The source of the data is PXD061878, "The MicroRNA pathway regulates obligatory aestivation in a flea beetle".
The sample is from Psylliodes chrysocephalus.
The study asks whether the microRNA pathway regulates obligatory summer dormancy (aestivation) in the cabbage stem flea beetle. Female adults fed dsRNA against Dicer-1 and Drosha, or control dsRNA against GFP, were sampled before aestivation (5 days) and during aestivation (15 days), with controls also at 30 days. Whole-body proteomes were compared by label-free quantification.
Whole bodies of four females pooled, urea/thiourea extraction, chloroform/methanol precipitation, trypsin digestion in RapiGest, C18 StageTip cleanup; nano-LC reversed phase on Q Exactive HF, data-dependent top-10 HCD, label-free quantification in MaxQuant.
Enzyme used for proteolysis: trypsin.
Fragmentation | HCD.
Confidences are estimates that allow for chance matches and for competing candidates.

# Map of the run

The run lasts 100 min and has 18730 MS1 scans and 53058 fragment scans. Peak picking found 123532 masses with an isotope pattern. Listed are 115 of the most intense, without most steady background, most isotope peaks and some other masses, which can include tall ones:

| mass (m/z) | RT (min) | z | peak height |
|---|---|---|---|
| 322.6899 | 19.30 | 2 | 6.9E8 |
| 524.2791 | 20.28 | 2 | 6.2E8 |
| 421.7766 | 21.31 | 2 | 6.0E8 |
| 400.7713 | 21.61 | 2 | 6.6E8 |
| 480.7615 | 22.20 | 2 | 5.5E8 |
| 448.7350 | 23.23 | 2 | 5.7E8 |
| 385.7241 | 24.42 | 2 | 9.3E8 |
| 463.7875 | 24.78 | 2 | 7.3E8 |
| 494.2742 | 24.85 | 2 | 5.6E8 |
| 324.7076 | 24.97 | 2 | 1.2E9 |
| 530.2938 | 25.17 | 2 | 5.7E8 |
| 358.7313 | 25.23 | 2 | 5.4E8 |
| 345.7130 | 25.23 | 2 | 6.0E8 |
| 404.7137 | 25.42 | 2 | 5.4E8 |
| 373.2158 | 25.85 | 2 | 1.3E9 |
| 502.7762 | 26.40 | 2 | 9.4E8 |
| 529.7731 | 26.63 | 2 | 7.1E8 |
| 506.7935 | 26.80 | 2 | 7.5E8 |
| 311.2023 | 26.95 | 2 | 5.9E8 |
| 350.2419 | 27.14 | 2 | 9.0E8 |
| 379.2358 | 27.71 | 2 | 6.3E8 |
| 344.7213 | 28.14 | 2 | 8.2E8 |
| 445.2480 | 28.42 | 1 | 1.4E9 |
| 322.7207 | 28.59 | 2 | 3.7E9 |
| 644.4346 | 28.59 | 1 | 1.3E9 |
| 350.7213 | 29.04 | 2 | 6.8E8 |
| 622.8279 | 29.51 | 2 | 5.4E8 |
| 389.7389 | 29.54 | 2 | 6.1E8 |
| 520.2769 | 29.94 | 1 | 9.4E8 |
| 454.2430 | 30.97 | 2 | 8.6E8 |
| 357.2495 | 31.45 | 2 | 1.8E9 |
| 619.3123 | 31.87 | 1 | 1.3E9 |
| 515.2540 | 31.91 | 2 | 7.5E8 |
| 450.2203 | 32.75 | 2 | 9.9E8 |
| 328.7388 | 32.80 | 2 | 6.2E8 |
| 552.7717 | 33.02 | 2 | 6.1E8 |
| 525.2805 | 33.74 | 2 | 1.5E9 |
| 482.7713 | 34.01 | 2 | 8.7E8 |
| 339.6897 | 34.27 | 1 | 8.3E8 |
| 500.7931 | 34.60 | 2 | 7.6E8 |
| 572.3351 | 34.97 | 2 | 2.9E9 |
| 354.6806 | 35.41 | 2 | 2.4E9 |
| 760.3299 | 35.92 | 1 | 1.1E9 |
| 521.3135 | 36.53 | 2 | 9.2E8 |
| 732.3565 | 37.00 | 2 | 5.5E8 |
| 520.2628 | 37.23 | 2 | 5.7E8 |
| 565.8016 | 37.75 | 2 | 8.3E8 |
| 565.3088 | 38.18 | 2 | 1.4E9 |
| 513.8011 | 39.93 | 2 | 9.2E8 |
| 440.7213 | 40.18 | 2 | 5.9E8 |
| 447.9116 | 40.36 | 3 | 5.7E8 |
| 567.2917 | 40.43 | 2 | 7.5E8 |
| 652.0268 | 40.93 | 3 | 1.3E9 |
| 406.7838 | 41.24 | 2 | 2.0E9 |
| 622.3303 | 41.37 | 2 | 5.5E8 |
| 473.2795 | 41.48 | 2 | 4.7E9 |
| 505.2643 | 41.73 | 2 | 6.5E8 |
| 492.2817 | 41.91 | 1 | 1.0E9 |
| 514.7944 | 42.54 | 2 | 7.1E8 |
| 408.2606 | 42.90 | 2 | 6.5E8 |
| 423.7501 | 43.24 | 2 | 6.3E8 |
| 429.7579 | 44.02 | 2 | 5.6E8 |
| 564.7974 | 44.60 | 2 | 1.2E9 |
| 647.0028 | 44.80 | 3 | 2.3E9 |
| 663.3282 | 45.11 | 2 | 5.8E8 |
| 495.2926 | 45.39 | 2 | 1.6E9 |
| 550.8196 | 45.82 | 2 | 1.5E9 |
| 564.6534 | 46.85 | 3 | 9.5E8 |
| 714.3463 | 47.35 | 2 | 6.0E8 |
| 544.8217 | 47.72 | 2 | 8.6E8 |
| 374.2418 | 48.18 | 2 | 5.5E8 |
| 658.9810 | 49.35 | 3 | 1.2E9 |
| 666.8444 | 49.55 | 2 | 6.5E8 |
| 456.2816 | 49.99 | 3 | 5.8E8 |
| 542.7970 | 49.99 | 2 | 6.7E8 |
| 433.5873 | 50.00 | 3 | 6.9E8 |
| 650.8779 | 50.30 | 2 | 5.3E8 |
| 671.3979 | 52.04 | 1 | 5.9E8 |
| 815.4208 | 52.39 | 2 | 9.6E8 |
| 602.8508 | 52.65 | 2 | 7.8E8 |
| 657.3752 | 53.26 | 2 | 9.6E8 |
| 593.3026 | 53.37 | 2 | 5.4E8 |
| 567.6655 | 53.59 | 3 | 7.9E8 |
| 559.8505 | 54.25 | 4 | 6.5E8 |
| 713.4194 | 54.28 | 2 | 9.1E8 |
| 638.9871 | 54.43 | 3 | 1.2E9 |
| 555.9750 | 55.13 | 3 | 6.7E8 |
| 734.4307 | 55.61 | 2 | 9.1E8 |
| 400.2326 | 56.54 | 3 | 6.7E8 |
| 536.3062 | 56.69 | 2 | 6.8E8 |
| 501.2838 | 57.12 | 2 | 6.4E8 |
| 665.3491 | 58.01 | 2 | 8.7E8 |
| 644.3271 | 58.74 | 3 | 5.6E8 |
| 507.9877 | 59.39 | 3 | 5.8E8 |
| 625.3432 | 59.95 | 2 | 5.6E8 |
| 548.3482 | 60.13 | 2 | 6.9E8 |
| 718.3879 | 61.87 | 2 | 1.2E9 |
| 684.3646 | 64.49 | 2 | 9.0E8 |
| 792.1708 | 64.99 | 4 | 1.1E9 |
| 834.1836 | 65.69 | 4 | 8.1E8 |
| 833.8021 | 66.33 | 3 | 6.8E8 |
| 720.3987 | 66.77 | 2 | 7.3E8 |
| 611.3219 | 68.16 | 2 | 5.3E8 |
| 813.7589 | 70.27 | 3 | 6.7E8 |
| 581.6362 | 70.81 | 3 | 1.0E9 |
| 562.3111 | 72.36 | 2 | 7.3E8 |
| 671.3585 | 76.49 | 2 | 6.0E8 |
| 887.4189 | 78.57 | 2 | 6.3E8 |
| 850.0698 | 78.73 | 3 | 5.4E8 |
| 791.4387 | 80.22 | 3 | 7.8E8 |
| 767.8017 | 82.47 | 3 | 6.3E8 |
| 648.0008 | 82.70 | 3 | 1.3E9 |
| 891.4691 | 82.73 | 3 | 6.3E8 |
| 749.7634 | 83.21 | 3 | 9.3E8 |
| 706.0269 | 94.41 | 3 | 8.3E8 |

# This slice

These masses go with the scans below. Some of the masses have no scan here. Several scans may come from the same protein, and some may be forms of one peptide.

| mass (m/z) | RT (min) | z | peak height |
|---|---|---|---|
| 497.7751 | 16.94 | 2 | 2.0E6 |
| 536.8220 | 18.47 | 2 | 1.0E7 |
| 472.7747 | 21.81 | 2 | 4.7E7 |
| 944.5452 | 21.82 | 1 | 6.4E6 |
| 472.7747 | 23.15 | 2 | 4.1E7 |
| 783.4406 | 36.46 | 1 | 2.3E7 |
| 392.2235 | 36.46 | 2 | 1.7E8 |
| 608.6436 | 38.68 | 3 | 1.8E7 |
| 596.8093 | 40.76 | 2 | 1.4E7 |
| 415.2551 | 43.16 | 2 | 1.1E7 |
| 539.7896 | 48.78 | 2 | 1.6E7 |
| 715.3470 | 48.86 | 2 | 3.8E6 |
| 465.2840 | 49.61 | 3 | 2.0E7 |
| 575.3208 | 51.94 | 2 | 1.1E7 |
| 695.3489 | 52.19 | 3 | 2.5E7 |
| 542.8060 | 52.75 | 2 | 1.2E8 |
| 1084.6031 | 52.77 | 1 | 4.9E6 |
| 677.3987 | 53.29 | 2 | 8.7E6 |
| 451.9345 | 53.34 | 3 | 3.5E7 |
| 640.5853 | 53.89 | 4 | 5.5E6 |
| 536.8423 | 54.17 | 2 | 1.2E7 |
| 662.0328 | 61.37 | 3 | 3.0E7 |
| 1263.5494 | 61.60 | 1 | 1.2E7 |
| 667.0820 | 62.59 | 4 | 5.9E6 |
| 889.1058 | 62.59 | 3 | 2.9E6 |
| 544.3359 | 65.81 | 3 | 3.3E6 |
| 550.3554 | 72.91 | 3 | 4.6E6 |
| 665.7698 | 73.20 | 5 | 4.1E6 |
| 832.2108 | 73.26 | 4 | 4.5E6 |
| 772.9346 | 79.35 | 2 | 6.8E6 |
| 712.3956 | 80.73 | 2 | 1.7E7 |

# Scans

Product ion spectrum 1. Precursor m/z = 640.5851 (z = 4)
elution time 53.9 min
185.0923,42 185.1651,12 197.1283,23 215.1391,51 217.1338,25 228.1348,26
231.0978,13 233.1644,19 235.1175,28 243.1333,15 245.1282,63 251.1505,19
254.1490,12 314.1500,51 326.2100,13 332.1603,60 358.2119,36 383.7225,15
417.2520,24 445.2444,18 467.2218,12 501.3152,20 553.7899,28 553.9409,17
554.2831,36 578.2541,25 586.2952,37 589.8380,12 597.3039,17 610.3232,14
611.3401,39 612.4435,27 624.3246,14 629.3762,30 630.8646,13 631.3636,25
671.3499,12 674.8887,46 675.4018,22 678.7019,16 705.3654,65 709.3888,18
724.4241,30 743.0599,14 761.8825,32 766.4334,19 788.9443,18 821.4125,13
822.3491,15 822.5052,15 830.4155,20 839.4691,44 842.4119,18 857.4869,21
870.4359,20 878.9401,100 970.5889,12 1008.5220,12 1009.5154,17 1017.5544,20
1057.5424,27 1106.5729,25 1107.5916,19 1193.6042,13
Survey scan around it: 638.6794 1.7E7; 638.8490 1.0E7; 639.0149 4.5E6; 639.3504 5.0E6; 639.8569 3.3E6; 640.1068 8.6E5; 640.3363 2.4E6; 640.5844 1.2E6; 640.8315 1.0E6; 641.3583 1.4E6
Top hit: no peptide assigned

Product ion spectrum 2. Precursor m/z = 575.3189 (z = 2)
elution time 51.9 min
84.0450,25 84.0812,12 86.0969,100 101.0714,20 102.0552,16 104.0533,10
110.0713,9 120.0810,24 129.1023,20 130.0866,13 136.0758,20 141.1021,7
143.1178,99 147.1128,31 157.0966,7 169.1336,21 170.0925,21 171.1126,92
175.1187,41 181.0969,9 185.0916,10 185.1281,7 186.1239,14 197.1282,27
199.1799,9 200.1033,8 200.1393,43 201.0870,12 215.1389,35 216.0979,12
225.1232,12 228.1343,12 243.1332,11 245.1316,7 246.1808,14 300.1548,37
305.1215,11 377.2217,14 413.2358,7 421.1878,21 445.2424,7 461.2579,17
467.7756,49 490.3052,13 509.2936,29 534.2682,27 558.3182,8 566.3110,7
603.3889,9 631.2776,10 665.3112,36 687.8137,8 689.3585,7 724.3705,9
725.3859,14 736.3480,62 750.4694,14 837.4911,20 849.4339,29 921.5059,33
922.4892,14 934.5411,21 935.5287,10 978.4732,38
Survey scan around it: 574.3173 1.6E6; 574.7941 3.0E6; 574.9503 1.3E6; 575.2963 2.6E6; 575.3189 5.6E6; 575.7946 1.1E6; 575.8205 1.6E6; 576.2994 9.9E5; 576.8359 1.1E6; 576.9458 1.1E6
Top hit: GGTPSFIIMVK 99%
From: Cns1/TTC4 wheel domain-containing protein (PSYICH_LOCUS12354, A0A9P0D4D4)
Peak labels:
imm L/I: 86.0969
y_8 2+: 467.7756
y_1: 147.1128
y_9-H2O 2+: 509.2936
imm F: 120.0810
y_8: 934.5411
y_1-H2O: 129.1023
y_7: 837.4911
y_2: 246.1808
y_3: 377.2217
y_4: 490.3052
y_1-NH3: 130.0866
b_3: 216.0979
imm K-NH3: 84.0812
imm M: 104.0533
y_5: 603.3889
prec-H2O 2+: 566.3110
int(PSFI): 445.2424
Likely also present: AVELAMIMDR (2+, m/z 574.79): b_2 171.1126, y_1 175.1187, b_3 300.1548, y_3 421.1878, y_4 534.2682, y_5 665.3112, y_6 736.3480, y_7 849.4339, y_8 978.4732

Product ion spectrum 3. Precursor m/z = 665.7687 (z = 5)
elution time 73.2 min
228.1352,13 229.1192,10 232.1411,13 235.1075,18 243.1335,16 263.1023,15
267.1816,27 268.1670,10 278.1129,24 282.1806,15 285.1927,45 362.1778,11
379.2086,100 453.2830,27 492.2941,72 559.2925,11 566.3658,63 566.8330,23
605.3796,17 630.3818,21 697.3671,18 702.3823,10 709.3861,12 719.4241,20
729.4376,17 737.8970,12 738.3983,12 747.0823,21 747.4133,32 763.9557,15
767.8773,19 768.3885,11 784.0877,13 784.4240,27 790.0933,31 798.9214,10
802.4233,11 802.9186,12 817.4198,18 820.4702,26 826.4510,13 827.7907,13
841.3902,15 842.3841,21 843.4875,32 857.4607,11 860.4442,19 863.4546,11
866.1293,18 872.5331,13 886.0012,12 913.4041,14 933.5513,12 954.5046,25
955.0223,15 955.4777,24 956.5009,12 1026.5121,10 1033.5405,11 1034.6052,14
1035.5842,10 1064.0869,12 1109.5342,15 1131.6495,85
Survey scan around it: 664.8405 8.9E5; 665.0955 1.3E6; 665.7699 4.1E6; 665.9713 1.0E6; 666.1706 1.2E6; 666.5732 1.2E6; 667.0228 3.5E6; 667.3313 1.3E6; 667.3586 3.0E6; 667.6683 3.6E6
Top hit: GKVPAIYNIELAFHEDAPVKPTITNLLFGR isolated at M+1 95%
From: Phospholipid/glycerol acyltransferase domain-containing protein (PSYICH_LOCUS5858, A0A9P0GCU9)
Peak labels:
y_3: 379.2086
y_10: 1131.6495
y_4: 492.2941
b_6: 566.3658
b_3: 285.1927
y_20 3+ iso1: 747.4133
b_8: 843.4875
y_21 3+: 790.0933
b_3-H2O: 267.1816
b_5: 453.2830
y_7: 820.4702
y_17 2+: 954.5046
int(YN): 278.1129
y_11 2+: 630.3818
y_20 3+: 747.0823
y_6: 719.4241
y_5: 605.3796
b_7: 729.4376
int(IE): 243.1335
int(PAI): 282.1806
y_14 2+: 763.9557
y_9: 1034.6052
y_22 3+: 827.7907
int(NI): 228.1352
b_8-NH3: 826.4510
y_2: 232.1411
y_8: 933.5513
y_19 3+: 709.3861
y_16 2+: 886.0012
y_3-NH3: 362.1778
int(PAIYN): 559.2925
b_3-NH3: 268.1670
y_6-NH3: 702.3823

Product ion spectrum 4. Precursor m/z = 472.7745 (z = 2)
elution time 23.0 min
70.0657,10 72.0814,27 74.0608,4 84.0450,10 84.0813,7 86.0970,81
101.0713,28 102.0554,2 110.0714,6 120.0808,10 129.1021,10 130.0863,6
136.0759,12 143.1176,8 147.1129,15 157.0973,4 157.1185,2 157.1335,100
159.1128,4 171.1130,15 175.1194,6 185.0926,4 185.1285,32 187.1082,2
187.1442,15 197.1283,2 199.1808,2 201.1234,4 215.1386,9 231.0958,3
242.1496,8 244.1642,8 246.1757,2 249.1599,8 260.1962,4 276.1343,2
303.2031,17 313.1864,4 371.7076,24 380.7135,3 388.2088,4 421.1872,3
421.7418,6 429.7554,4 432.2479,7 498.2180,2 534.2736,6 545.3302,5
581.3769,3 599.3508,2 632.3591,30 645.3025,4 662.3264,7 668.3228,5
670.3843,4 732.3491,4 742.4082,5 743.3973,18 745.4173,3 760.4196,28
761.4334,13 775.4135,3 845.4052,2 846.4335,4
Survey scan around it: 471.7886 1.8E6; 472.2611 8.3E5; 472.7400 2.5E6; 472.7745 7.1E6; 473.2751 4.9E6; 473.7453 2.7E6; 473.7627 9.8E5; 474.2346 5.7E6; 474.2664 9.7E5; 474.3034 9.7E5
Top hit: ALQSLEGVK 99%
From: Ribosomal protein S19 (PSYICH_LOCUS6471, A0A9P0CVB8)
Peak labels:
a_2: 157.1335
imm L/I: 86.0970
b_2: 185.1285
y_6: 632.3591
imm Q: 101.0713
y_7: 760.4196
imm V: 72.0814
y_7-H2O 2+: 371.7076
y_7-NH3: 743.3973
y_3: 303.2031
y_1: 147.1129
imm E-H2O: 84.0450
y_1-H2O: 129.1021
int(LQ): 242.1496
y_4: 432.2479
imm K-NH3: 84.0813
y_1-NH3: 130.0863
y_5: 545.3302
y_7-H2O: 742.4082
b_3: 313.1864
int(GV): 157.0973
int(SL): 201.1234
y_7 2+: 380.7135
imm E: 102.0554
Likely also present: VAIQLNC[Carbamidomethyl]K (2+, m/z 473.26): b_2 171.1130, y_3 421.1872, y_4 534.2736, y_5 662.3264, y_6 775.4135

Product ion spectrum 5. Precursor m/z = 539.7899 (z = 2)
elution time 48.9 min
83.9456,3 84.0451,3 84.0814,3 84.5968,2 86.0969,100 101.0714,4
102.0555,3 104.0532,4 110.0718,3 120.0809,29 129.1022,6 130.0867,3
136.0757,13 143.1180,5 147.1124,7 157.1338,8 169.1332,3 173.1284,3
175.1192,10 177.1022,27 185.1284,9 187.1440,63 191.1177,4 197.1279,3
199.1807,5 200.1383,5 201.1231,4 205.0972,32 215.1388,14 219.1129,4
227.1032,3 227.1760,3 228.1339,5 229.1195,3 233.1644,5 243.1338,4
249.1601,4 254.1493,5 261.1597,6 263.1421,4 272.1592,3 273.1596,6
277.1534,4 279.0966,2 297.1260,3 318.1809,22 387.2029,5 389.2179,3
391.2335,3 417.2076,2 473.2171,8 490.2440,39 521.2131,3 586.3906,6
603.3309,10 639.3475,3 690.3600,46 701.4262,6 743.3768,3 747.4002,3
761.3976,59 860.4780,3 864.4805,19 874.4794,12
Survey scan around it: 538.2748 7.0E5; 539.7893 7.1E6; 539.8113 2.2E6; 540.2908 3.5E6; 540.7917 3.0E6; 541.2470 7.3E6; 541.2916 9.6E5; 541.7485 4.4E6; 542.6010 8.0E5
Top hit: GFIASLPSMR 99%
From: Phospholipid/glycerol acyltransferase domain-containing protein (PSYICH_LOCUS5858, A0A9P0GCU9)
Peak labels:
imm L/I: 86.0969
y_7: 761.3976
y_6: 690.3600
y_4: 490.2440
b_2: 205.0972
imm F: 120.0809
a_2: 177.1022
b_3: 318.1809
y_8: 874.4794
y_5: 603.3309
y_1: 175.1192
int(IA): 185.1284
int(IA-CO): 157.1338
y_4-NH3: 473.2171
int(FI): 261.1597
int(FI-CO): 233.1644
int(IAS-H2O): 254.1493
imm M: 104.0532
int(SL): 201.1231
int(SL-CO): 173.1284
b_4: 389.2179
int(IAS): 272.1592

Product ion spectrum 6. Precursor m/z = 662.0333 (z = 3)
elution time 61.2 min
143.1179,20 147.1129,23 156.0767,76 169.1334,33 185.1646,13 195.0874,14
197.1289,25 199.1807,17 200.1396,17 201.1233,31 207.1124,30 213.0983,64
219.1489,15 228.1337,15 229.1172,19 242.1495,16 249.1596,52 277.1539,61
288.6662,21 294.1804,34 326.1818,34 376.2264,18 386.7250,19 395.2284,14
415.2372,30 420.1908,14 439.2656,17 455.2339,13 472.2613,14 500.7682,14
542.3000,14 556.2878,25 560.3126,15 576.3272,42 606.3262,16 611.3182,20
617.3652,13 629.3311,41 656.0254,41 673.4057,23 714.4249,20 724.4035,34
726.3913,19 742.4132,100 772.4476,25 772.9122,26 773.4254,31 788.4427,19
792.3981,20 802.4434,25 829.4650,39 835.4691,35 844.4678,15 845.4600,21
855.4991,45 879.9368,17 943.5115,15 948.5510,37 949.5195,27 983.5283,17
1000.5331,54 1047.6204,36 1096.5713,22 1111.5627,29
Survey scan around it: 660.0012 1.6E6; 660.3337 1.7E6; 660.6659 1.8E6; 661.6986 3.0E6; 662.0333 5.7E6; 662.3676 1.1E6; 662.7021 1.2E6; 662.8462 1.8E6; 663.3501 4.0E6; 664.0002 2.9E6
Top hit: unknown

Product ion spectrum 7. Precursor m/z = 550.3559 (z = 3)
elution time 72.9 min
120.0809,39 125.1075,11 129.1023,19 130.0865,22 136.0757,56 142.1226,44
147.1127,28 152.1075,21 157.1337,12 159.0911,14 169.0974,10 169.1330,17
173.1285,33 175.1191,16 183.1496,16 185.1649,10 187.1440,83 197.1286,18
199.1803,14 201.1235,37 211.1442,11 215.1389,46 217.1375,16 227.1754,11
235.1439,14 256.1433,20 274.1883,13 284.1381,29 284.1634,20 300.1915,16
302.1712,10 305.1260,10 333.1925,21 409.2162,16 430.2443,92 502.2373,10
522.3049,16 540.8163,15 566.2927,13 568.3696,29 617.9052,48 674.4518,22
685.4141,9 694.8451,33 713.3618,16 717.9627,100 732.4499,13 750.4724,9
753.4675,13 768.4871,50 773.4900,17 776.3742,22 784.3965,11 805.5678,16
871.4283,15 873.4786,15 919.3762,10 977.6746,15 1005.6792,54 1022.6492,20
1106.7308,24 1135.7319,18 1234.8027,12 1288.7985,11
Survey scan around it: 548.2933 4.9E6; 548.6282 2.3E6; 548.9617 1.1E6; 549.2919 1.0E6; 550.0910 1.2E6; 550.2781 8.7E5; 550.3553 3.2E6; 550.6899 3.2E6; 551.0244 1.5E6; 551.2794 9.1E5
Top hit: LTSLVILRPLLPWK 99%
From: LEM domain-containing protein 2 (PSYICH_LOCUS3037, A0A9P0GA23)
Peak labels:
y_12 2+: 717.9627
y_3: 430.2443
a_2: 187.1440
y_13 2+: 768.4871
y_10 2+: 617.9052
b_2: 215.1389
int(SL): 201.1235
int(SL-CO): 173.1285
int(PW): 284.1381
y_9 2+: 568.3696
y_1: 147.1127
b_10: 1106.7308
y_11 2+: 674.4518
y_1-NH3: 130.0865
y_2: 333.1925
b_3-H2O: 284.1634
int(PW-CO): 256.1433
y_8: 1022.6492
y_1-H2O: 129.1023
y_9: 1135.7319
b_2-H2O: 197.1286
int(PL-CO): 183.1496
int(SLV): 300.1915
imm W: 159.0911
int(IL-CO): 199.1803
y_6: 753.4675
y_10: 1234.8027
int(PL): 211.1442
int(IL): 227.1754
b_3: 302.1712

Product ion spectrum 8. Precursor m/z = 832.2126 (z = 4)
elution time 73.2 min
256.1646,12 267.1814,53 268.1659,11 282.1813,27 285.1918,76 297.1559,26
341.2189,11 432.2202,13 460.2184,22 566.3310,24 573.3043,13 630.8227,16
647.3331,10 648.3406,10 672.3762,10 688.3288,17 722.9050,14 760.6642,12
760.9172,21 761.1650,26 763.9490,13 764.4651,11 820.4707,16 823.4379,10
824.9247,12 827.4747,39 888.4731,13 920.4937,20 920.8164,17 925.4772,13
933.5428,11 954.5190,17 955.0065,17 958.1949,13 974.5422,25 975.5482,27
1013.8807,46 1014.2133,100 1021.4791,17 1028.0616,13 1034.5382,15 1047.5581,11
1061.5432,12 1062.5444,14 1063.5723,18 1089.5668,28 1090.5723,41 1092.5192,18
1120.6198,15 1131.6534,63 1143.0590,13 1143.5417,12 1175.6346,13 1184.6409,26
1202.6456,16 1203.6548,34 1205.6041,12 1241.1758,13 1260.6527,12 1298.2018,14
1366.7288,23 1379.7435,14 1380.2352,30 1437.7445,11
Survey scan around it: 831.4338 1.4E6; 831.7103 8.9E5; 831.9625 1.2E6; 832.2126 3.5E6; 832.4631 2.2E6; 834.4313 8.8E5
Top hit: GKVPAIYNIELAFHEDAPVKPTITNLLFGR isolated at M+2 90%
From: Phospholipid/glycerol acyltransferase domain-containing protein (PSYICH_LOCUS5858, A0A9P0GCU9)
Peak labels:
y_27 3+ iso1: 1014.2133
b_3: 285.1918
y_10: 1131.6534
b_3-H2O: 267.1814
y_27 3+: 1013.8807
y_24 2+ iso1: 1380.2352
int(PAI): 282.1813
y_27 4+ iso2: 761.1650
y_21 2+: 1184.6409
y_10 2+: 566.3310
y_27 4+ iso1: 760.9172
y_19 2+: 1063.5723
y_17 2+: 954.5190
y_7: 820.4707
y_23 2+: 1298.2018
y_24 2+: 1379.7435
y_14 2+: 763.9490
y_21-H2O 2+: 1175.6346
y_18 2+: 1028.0616
y_22 2+: 1241.1758
y_27 4+: 760.6642
int(NLL): 341.2189
y_8: 933.5428
b_3-NH3: 268.1659
int(PAIYNI): 672.3762

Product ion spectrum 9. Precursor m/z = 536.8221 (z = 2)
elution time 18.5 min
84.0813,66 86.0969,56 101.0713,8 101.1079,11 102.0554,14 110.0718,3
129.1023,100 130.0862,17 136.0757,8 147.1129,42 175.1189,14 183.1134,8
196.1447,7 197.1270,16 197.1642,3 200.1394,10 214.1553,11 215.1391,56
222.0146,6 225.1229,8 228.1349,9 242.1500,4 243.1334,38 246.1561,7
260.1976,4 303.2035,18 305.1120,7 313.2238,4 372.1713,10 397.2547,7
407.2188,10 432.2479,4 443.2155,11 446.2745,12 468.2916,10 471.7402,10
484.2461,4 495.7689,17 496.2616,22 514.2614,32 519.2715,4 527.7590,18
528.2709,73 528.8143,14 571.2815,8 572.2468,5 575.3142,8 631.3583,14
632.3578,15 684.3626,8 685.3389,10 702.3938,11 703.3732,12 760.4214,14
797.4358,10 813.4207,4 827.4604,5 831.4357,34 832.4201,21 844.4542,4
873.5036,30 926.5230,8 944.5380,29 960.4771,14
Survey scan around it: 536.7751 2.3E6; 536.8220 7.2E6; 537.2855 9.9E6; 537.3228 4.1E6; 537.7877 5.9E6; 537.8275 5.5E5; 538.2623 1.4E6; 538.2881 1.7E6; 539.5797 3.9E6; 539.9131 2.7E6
Compared with scan 4, this peptide measures about 128.10 Da heavier. Recurring here: that scan's y_1, y_3, y_4, y_6 and y_7. Shifted by that mass: that scan's b_2 to 313.2238 (b_3 here).
Top hit: KALQSLEGVK 99%
From: Ribosomal protein S19 (PSYICH_LOCUS6471, A0A9P0CVB8)
Peak labels:
y_1-H2O: 129.1023
imm K-NH3: 84.0813
imm L/I: 86.0969
y_1: 147.1129
y_8: 873.5036
y_9: 944.5380
y_3: 303.2035
y_1-NH3: 130.0862
y_6: 632.3578
imm E: 102.0554
y_7: 760.4214
a_1: 101.1079
b_2: 200.1394
imm Q: 101.0713
b_9: 926.5230
b_2-NH3: 183.1134
b_8: 827.4604
y_4: 432.2479
b_3: 313.2238
Likely also present: LEEAYAHIK (2+, m/z 537.29): b_2 243.1334, y_2 260.1976, y_3 397.2547, b_4 443.2155, y_4 468.2916, y_5 631.3583, y_6 702.3938, y_7 831.4357, y_8 960.4771

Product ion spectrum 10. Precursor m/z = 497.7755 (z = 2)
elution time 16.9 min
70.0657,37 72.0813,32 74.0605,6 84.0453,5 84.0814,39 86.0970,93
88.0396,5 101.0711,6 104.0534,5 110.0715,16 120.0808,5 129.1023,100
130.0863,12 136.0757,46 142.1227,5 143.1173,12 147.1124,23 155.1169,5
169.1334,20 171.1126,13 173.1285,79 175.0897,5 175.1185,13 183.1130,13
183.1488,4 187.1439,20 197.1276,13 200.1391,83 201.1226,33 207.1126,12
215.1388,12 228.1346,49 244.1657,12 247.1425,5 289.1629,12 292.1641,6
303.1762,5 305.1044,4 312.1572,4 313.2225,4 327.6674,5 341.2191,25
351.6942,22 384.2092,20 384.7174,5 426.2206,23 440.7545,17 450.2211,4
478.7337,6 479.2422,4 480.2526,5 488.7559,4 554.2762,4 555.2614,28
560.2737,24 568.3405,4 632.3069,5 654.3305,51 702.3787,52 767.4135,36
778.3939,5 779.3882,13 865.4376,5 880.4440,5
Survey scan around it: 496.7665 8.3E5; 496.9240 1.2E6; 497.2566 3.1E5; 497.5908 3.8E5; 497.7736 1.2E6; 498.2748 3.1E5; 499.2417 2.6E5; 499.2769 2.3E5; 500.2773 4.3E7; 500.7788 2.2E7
Top hit: NLLVEHGGR 99%
From: Uncharacterized protein (PSYICH_LOCUS5004, A0A9P0CNE0)
Peak labels:
imm L/I: 86.0970
a_2: 200.1391
y_6: 654.3305
b_2: 228.1346
y_7: 767.4135
imm V: 72.0813
y_5: 555.2614
b_3: 341.2191
y_4: 426.2206
y_7 2+: 384.2092
y_8 2+: 440.7545
imm H: 110.0715
y_1: 175.1185
y_3: 289.1629
y_6 2+: 327.6674
imm E-H2O: 84.0453
a_3: 313.2225

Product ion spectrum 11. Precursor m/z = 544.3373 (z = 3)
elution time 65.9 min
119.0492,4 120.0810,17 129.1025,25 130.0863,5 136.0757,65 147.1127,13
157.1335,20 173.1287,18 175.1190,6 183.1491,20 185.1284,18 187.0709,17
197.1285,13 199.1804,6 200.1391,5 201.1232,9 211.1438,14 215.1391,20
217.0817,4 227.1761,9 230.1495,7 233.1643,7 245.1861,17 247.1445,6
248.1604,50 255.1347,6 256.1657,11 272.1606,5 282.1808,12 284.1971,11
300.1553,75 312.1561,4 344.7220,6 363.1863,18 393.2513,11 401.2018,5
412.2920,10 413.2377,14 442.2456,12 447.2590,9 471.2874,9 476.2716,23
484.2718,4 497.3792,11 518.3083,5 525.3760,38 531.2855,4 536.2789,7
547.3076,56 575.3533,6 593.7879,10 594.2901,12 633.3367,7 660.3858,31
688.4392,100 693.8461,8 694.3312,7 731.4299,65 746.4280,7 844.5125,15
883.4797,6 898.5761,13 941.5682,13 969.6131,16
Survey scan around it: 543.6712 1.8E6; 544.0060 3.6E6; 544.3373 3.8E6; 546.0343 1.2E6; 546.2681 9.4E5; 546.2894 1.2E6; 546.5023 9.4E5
Top hit: no peptide assigned

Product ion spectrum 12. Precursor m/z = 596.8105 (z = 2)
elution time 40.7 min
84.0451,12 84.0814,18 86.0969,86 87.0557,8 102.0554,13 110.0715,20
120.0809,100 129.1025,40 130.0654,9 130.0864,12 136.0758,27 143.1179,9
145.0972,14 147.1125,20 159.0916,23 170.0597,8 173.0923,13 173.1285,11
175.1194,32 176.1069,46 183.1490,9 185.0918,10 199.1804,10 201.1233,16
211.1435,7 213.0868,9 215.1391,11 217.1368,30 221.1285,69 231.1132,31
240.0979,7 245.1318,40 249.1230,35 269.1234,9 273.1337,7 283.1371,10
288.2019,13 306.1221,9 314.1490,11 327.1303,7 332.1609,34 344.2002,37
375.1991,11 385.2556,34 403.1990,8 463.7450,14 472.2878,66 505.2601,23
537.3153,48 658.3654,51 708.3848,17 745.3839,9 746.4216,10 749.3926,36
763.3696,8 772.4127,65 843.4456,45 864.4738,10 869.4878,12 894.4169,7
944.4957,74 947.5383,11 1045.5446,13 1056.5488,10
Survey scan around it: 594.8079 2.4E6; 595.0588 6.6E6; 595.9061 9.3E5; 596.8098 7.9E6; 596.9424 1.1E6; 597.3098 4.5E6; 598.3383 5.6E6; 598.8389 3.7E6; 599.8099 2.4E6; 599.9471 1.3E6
Top hit: FTTANWSPIR 99%
From: Uncharacterized protein (PSYICH_LOCUS5004, A0A9P0CNE0)
Peak labels:
imm F: 120.0809
imm L/I: 86.0969
y_8: 944.4957
a_2: 221.1285
y_4: 472.2878
y_6: 772.4127
y_5: 658.3654
y_7: 843.4456
b_2: 249.1230
b_3-H2O: 332.1609
y_3: 385.2556
y_1: 175.1194
b_2-H2O: 231.1132
imm W: 159.0916
y_8-H2O 2+: 463.7450
int(TA-CO): 145.0972
y_9: 1045.5446
y_2: 288.2019
int(TA): 173.0923
int(SP): 185.0918
int(PI-CO): 183.1490
imm N: 87.0557
b_4-H2O: 403.1990
int(PI): 211.1435

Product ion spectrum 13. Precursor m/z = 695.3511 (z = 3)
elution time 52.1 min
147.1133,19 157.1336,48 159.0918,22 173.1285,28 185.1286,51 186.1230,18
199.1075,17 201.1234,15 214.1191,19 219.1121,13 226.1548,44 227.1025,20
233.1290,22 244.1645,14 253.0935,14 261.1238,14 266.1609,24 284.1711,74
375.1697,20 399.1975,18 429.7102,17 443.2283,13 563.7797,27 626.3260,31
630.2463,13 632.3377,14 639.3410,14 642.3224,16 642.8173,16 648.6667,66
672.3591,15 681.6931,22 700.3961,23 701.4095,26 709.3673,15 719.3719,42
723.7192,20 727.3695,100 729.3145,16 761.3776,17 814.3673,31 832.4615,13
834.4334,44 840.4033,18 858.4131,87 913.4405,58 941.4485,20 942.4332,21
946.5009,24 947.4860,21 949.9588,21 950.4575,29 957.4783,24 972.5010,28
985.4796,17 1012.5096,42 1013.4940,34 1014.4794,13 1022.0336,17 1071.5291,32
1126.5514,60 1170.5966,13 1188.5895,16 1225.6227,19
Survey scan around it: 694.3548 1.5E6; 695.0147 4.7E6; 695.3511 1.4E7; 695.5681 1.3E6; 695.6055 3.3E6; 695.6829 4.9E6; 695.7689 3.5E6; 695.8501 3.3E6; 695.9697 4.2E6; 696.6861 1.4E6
Top hit: none found

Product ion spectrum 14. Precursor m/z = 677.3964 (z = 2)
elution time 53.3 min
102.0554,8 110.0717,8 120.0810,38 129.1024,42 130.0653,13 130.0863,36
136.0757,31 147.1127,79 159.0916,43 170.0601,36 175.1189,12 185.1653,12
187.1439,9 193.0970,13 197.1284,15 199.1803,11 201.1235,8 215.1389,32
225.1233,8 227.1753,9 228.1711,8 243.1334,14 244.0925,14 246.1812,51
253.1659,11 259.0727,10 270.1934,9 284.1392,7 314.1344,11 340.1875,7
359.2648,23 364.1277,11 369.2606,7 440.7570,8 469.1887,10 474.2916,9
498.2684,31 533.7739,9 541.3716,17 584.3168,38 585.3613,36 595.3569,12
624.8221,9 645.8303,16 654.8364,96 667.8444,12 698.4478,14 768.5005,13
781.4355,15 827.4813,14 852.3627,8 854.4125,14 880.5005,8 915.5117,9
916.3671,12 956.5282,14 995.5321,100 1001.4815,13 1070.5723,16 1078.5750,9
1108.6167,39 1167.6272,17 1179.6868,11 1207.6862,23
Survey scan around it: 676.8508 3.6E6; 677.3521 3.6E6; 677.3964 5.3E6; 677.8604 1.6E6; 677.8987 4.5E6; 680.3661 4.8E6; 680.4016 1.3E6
Top hit: LRVPEWVDIVK 99%
From: Ribosomal protein S19 (PSYICH_LOCUS6471, A0A9P0CVB8)
Peak labels:
b_8: 995.5321
y_1: 147.1127
y_2: 246.1812
imm W: 159.0916
y_1-H2O: 129.1024
b_9: 1108.6167
y_1-NH3: 130.0863
b_8 2+: 498.2684
y_3: 359.2648
b_10: 1207.6862
b_6: 781.4355
b_5: 595.3569
a_10: 1179.6868
b_2-NH3: 253.1659
b_2: 270.1934
y_4: 474.2916
b_7: 880.5005
y_2-H2O: 228.1711
imm E: 102.0554
b_7 2+: 440.7570
b_3: 369.2606

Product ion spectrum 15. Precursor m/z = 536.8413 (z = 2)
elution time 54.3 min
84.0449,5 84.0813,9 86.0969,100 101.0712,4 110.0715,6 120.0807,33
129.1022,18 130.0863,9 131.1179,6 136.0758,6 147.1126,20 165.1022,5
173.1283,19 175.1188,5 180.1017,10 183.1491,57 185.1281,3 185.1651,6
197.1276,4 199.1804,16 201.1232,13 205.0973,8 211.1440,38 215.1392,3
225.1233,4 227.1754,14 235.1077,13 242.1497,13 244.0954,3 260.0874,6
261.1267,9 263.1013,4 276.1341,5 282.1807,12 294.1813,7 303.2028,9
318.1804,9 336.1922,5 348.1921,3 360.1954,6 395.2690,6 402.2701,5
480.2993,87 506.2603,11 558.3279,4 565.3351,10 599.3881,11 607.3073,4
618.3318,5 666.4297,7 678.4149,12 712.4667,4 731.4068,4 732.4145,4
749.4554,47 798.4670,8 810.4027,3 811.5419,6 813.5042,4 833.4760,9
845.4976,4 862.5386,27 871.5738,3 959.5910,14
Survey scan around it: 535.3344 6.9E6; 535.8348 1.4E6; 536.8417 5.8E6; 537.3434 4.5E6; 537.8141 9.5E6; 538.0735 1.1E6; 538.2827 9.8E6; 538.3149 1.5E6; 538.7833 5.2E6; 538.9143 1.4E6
Top hit: IPLALYVGVK 99%
From: Nicastrin (PSYICH_LOCUS10582, A0A9P0GI61)
Peak labels:
imm L/I: 86.0969
y_9 2+: 480.2993
a_2: 183.1491
y_7: 749.4554
b_2: 211.1440
y_8: 862.5386
y_1: 147.1126
y_1-H2O: 129.1022
y_9: 959.5910
y_6: 678.4149
int(PLA): 282.1807
y_5: 565.3351
y_1-NH3: 130.0863
y_3: 303.2028
imm K-NH3: 84.0813
imm Y: 136.0758
b_4: 395.2690
y_4: 402.2701
int(PLALY): 558.3279
int(ALY): 348.1921
int(LA): 185.1281

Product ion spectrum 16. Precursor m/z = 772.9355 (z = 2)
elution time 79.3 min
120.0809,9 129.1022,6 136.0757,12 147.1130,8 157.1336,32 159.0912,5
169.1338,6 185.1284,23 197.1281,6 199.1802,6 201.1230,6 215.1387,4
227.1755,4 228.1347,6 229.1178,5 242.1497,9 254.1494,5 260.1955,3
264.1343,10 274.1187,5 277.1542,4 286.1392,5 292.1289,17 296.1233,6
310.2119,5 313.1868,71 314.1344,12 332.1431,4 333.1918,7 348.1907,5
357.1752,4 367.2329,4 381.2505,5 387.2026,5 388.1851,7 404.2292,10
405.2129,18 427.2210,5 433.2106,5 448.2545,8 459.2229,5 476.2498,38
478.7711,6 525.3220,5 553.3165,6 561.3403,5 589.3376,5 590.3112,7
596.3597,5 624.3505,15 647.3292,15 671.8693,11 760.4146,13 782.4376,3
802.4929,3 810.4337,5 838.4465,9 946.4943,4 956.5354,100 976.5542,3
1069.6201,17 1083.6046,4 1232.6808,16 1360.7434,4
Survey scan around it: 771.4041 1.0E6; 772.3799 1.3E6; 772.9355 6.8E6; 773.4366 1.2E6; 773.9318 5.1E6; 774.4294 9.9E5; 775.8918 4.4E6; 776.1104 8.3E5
Top hit: AIQYLPVLGWAWK 99%
From: Phospholipid/glycerol acyltransferase domain-containing protein (PSYICH_LOCUS5858, A0A9P0GCU9)
Peak labels:
y_8: 956.5354
b_3: 313.1868
b_4: 476.2498
a_2: 157.1336
b_2: 185.1284
int(IQY): 405.2129
y_9: 1069.6201
int(QY): 292.1289
y_10: 1232.6808
int(PVLGWA): 624.3505
y_5: 647.3292
y_6: 760.4146
imm Y: 136.0757
int(QY-CO): 264.1343
y_3: 404.2292
int(IQ): 242.1497
y_1: 147.1130
a_4: 448.2545
y_4: 590.3112
y_2: 333.1918
y_8 2+: 478.7711
int(PV-CO): 169.1338
int(PV): 197.1281
y_1-H2O: 129.1022
int(PVLGW): 553.3165
int(LPV): 310.2119
b_4-NH3: 459.2229
b_5: 589.3376
imm W: 159.0912
a_5: 561.3403
y_3-NH3: 387.2026
y_11: 1360.7434
int(YL): 277.1542
int(PVLG): 367.2329

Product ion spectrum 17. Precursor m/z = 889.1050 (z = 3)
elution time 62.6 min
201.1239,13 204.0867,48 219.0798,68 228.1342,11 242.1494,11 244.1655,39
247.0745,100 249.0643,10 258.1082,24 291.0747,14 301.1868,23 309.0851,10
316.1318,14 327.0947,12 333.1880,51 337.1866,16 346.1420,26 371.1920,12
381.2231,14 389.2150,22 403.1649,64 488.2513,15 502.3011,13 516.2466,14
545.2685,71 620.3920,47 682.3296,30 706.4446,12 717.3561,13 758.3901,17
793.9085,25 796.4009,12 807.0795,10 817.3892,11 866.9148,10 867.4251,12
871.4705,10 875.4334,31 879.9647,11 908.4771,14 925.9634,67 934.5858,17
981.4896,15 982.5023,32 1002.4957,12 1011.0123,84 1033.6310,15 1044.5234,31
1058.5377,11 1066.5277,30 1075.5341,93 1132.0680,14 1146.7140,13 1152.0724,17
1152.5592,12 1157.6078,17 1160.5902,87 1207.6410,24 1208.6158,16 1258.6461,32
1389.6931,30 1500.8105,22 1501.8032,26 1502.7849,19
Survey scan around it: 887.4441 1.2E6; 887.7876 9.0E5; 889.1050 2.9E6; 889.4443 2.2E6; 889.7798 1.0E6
Top hit: DMVGIEGITYAGNHGLEILHPDGTR 99%
From: Uncharacterized protein (PSYICH_LOCUS5004, A0A9P0CNE0)
Peak labels:
b_2: 247.0745
y_20 2+: 1075.5341
y_22 2+: 1160.5902
y_19 2+: 1011.0123
y_5: 545.2685
a_2: 219.0798
y_17 2+: 925.9634
b_4: 403.1649
y_3: 333.1880
y_18 2+: 982.5023
y_16 2+: 875.4334
y_6: 682.3296
y_20-H2O 2+: 1066.5277
b_3: 346.1420
y_15 2+: 793.9085
y_11: 1207.6410
y_14 2+: 758.3901
y_22-NH3 2+: 1152.0724
a_5: 488.2513
y_21 2+: 1132.0680
b_5: 516.2466
y_19-NH3 2+: 1002.4957
y_16-NH3 2+: 866.9148
y_23 3+: 807.0795

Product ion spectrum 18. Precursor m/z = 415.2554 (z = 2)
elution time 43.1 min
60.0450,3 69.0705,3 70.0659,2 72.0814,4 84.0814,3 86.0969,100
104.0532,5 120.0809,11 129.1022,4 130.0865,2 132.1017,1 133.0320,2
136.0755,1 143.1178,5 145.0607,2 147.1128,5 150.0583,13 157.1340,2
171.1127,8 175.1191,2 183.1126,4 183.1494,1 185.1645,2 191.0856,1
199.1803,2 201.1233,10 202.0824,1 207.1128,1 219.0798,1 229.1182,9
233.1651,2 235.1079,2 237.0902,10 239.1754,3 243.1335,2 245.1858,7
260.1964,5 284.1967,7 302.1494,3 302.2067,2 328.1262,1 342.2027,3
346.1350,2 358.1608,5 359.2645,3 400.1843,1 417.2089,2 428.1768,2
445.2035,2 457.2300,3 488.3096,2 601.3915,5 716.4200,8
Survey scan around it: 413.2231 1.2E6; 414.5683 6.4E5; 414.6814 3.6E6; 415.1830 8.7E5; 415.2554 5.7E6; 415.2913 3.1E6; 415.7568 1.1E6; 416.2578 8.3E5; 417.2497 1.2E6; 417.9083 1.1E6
Top hit: IDLEVLK 45%; else LDIEVLK 45%
Leucine and isoleucine cannot be told apart here.
From: Phospholipid/glycerol acyltransferase domain-containing protein (PSYICH_LOCUS5858, A0A9P0GCU9)
Peak labels, assuming the first:
imm L/I: 86.0969
a_2: 201.1233
b_2: 229.1182
y_6: 716.4200
y_5: 601.3915
int(DLE): 358.1608
y_2: 260.1964
y_1: 147.1128
y_1-H2O: 129.1022
imm V: 72.0814
y_3: 359.2645
b_3: 342.2027
int(DLEV): 457.2300
imm K-NH3: 84.0814
y_1-NH3: 130.0865
int(LE): 243.1335
y_4: 488.3096

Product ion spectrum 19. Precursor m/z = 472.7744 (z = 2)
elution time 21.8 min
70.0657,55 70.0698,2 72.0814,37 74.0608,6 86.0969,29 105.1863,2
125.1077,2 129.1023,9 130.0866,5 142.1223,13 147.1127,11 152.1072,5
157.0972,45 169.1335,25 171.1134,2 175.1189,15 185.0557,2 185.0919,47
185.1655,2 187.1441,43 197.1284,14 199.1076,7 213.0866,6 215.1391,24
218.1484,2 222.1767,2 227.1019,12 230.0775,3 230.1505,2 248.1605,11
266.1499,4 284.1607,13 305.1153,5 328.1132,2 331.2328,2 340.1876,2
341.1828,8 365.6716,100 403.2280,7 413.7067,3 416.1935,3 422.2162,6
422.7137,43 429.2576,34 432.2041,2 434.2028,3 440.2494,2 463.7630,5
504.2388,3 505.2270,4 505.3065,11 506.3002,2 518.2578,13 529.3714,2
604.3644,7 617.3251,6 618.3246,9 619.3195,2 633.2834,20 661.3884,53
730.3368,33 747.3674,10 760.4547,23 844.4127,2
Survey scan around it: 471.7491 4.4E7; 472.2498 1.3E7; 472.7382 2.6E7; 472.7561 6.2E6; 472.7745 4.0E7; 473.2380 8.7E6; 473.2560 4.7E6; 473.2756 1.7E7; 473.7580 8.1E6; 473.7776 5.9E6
Top hit: SPVGVGSITK 99%
From: Ribosomal protein S19 (PSYICH_LOCUS6471, A0A9P0CVB8)
Peak labels:
imm P: 70.0657
y_7: 661.3884
b_2: 185.0919
a_2: 157.0972
int(IT-CO): 187.1441
imm V: 72.0814
y_9 2+: 429.2576
imm L/I: 86.0969
int(PV-CO): 169.1335
int(IT): 215.1391
y_8: 760.4547
int(PV): 197.1284
b_3: 284.1607
y_2: 248.1605
y_1: 147.1127
y_1-H2O: 129.1023
b_4: 341.1828
y_6: 604.3644
imm T: 74.0608
y_1-NH3: 130.0866
b_3-H2O: 266.1499
y_2-H2O: 230.1505
b_5: 440.2494

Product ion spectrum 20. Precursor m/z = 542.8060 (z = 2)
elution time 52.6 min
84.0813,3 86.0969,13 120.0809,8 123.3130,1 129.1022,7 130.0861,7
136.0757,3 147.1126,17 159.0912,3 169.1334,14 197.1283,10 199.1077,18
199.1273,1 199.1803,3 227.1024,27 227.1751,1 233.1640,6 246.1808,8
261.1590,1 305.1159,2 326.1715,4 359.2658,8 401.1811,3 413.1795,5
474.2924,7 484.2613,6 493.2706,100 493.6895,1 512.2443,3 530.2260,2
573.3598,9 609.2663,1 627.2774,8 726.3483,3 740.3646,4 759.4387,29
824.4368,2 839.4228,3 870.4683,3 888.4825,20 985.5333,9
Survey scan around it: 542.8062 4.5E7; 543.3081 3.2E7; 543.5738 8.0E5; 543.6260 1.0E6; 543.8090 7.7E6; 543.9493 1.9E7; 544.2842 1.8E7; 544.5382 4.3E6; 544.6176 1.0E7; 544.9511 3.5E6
Compared with scan 14, this peptide measures about 269.18 Da lighter. Recurring here: that scan's y_1, y_2, y_3 and y_4. Moved by the same mass: that scan's b_5 to 326.1715 (b_3 here), b_6 to 512.2443 (b_4 here), b_8 to 726.3483 (b_6 here), b_9 to 839.4228 (b_7 here).
Top hit: VPEWVDIVK 99%
From: Ribosomal protein S19 (PSYICH_LOCUS6471, A0A9P0CVB8)
Peak labels:
y_8 2+: 493.2706
y_6: 759.4387
int(PE): 227.1024
y_7: 888.4825
int(PE-CO): 199.1077
y_1: 147.1126
a_2: 169.1334
imm L/I: 86.0969
b_2: 197.1283
y_8: 985.5333
y_5: 573.3598
int(PEWVD): 627.2774
y_3: 359.2658
y_2: 246.1808
y_1-H2O: 129.1022
y_4: 474.2924
y_1-NH3: 130.0861
y_8-H2O 2+: 484.2613
int(PEW): 413.1795
int(PEWVDI): 740.3646
b_3: 326.1715
b_4: 512.2443
b_6: 726.3483
b_7: 839.4228
imm W: 159.0912
y_7-H2O: 870.4683
imm K-NH3: 84.0813
int(WVD): 401.1811
int(EWVD): 530.2260

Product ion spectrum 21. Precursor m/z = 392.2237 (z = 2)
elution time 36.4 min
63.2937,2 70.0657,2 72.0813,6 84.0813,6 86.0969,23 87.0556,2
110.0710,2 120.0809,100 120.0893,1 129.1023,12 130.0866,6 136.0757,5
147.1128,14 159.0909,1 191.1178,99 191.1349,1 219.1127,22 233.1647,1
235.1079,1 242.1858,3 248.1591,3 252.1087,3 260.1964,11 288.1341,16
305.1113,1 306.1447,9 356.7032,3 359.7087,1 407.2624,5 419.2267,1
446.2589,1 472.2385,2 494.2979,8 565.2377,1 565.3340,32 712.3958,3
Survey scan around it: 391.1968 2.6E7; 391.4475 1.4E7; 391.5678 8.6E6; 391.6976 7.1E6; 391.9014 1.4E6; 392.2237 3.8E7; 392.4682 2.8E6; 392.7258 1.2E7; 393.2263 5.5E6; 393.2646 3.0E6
Top hit: AFASFLK 99%
From: Ribosomal protein S19 (PSYICH_LOCUS6471, A0A9P0CVB8)
Peak labels:
imm F: 120.0809
a_2: 191.1178
y_5: 565.3340
imm L/I: 86.0969
b_2: 219.1127
int(FAS-H2O): 288.1341
y_1: 147.1128
y_1-H2O: 129.1023
y_2: 260.1964
int(FAS): 306.1447
y_4: 494.2979
imm K-NH3: 84.0813
y_1-NH3: 130.0866
y_3: 407.2624
y_6 2+: 356.7032
y_6: 712.3958
y_2-H2O: 242.1858
int(ASFL): 419.2267
int(SF): 235.1079

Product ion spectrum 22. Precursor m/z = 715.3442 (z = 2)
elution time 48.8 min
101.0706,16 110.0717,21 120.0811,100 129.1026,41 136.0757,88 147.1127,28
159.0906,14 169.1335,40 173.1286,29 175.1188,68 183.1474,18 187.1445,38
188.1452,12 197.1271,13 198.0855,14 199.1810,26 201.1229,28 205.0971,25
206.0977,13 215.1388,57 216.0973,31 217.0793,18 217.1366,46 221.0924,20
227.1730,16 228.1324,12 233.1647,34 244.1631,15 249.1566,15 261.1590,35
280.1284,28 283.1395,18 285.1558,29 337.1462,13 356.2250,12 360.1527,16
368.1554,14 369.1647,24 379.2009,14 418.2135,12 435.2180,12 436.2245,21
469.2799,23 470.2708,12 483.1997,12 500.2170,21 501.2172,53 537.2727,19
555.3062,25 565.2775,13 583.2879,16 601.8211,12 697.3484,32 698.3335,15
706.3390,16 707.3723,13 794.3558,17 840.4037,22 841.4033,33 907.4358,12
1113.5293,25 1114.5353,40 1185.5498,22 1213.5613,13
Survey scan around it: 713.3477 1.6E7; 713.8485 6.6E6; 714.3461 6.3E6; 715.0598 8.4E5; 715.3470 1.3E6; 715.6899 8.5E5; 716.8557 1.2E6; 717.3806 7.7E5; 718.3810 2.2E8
Top hit: IMDYIQEFNEK 45%
From: Cns1/TTC4 wheel domain-containing protein (PSYICH_LOCUS12354, A0A9P0D4D4), if the peptide is right
Peak labels:
imm F: 120.0811
imm Y: 136.0757
a_2: 217.1366
y_1-H2O: 129.1026
y_1: 147.1127
y_9: 1185.5498
y_4: 537.2727
y_6: 794.3558
prec-H2O 2+: 706.3390
imm Q: 101.0706
b_3: 360.1527
y_7: 907.4358

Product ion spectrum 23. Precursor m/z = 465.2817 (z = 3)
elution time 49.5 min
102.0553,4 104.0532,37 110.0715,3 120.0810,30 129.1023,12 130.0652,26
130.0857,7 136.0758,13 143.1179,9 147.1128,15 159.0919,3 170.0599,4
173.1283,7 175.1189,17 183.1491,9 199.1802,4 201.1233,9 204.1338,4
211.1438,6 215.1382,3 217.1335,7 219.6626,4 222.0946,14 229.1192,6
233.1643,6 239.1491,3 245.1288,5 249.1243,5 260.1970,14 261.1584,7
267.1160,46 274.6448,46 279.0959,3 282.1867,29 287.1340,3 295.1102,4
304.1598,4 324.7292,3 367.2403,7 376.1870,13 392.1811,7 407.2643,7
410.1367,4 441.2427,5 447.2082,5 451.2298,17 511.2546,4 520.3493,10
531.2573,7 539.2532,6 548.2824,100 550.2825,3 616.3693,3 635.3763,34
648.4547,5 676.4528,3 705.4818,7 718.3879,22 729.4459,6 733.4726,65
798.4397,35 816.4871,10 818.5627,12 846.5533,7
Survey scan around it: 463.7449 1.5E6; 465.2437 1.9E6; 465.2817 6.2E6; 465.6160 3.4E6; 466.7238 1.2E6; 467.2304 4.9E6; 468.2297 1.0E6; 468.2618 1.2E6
Top hit: VRPLPIGIPFER 99%
From: Uncharacterized protein (PSYICH_LOCUS5004, A0A9P0CNE0)
Peak labels:
y_4: 548.2824
b_7: 733.4726
y_4 2+: 274.6448
b_2-NH3 2+: 120.0810
b_5 2+: 282.1867
y_6: 718.3879
y_1: 175.1189
y_3: 451.2298
a_8: 818.5627
int(PL-CO): 183.1491
b_8: 846.5533
int(PF-CO): 217.1335
b_7 2+: 367.2403
y_4-NH3: 531.2573
a_7: 705.4818
int(PL): 211.1438
a_6: 648.4547
int(PF): 245.1288
y_2: 304.1598
imm E: 102.0553
b_2-NH3: 239.1491
y_2-NH3: 287.1340
b_6: 676.4528
Likely also present: MYDLFIK (2+, m/z 465.24): y_1 147.1128, y_2 260.1970, b_2 295.1102, y_3 407.2643, b_3 410.1367, y_4 520.3493, y_5 635.3763, y_6 798.4397

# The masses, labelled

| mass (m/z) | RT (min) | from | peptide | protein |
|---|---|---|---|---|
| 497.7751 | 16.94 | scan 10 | NLLVEHGGR | Uncharacterized protein (A0A9P0CNE0) |
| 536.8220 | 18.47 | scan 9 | KALQSLEGVK | Ribosomal protein S19 (A0A9P0CVB8) |
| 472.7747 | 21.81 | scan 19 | SPVGVGSITK | Ribosomal protein S19 (A0A9P0CVB8) |
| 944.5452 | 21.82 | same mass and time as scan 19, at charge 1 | SPVGVGSITK | Ribosomal protein S19 (A0A9P0CVB8) |
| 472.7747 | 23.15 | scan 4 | ALQSLEGVK | Ribosomal protein S19 (A0A9P0CVB8) |
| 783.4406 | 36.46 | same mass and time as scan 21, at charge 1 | AFASFLK | Ribosomal protein S19 (A0A9P0CVB8) |
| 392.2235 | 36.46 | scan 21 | AFASFLK | Ribosomal protein S19 (A0A9P0CVB8) |
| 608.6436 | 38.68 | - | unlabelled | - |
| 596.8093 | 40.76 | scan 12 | FTTANWSPIR | Uncharacterized protein (A0A9P0CNE0) |
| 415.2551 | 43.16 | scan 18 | IDLEVLK (I or L uncertain) | Phospholipid/glycerol acyltransferase domain-containing protein (A0A9P0GCU9) |
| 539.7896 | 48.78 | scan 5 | GFIASLPSMR | Phospholipid/glycerol acyltransferase domain-containing protein (A0A9P0GCU9) |
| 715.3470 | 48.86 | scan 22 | IMDYIQEFNEK (only a guess) | Cns1/TTC4 wheel domain-containing protein (A0A9P0D4D4), if the peptide is right |
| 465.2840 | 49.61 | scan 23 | VRPLPIGIPFER | Uncharacterized protein (A0A9P0CNE0) |
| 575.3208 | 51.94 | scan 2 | GGTPSFIIMVK | Cns1/TTC4 wheel domain-containing protein (A0A9P0D4D4) |
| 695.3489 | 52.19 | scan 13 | unlabelled | - |
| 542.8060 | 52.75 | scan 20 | VPEWVDIVK | Ribosomal protein S19 (A0A9P0CVB8) |
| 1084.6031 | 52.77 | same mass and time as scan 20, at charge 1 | VPEWVDIVK | Ribosomal protein S19 (A0A9P0CVB8) |
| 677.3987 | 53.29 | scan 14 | LRVPEWVDIVK | Ribosomal protein S19 (A0A9P0CVB8) |
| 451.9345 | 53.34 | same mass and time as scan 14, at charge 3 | LRVPEWVDIVK | Ribosomal protein S19 (A0A9P0CVB8) |
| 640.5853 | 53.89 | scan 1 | unlabelled | - |
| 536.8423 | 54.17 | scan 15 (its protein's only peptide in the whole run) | IPLALYVGVK | Nicastrin (A0A9P0GI61) (rests on one peptide) |
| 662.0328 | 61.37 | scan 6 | unlabelled | - |
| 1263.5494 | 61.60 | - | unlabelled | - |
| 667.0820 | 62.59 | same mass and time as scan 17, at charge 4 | DMVGIEGITYAGNHGLEILHPDGTR | Uncharacterized protein (A0A9P0CNE0) |
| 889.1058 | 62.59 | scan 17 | DMVGIEGITYAGNHGLEILHPDGTR | Uncharacterized protein (A0A9P0CNE0) |
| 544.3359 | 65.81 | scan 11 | unlabelled | - |
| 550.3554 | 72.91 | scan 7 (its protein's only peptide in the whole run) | LTSLVILRPLLPWK | LEM domain-containing protein 2 (A0A9P0GA23) (rests on one peptide) |
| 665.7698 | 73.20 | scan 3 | GKVPAIYNIELAFHEDAPVKPTITNLLFGR isolated at M+1 | Phospholipid/glycerol acyltransferase domain-containing protein (A0A9P0GCU9) |
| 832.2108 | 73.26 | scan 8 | GKVPAIYNIELAFHEDAPVKPTITNLLFGR isolated at M+2 | Phospholipid/glycerol acyltransferase domain-containing protein (A0A9P0GCU9) |
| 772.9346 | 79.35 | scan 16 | AIQYLPVLGWAWK | Phospholipid/glycerol acyltransferase domain-containing protein (A0A9P0GCU9) |
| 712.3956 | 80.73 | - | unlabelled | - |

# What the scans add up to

- Scans 3, 5, 8, 16 and 18: 4 peptides of Phospholipid/glycerol acyltransferase domain-containing protein (PSYICH_LOCUS5858, A0A9P0GCU9). These scans cover residues 3-9, 128-140 and 213-252 of its 389 residues.
- Scans 4, 9, 14, 19, 20 and 21: 6 peptides of Ribosomal protein S19 (PSYICH_LOCUS6471, A0A9P0CVB8). These scans cover residues 17-23, 28-38, 68-77 and 102-111 of its 157 residues.
- Scans 10, 12, 17 and 23: 4 peptides of Uncharacterized protein (PSYICH_LOCUS5004, A0A9P0CNE0). These scans cover residues 317-325, 329-340, 426-435 and 645-669 of its 871 residues.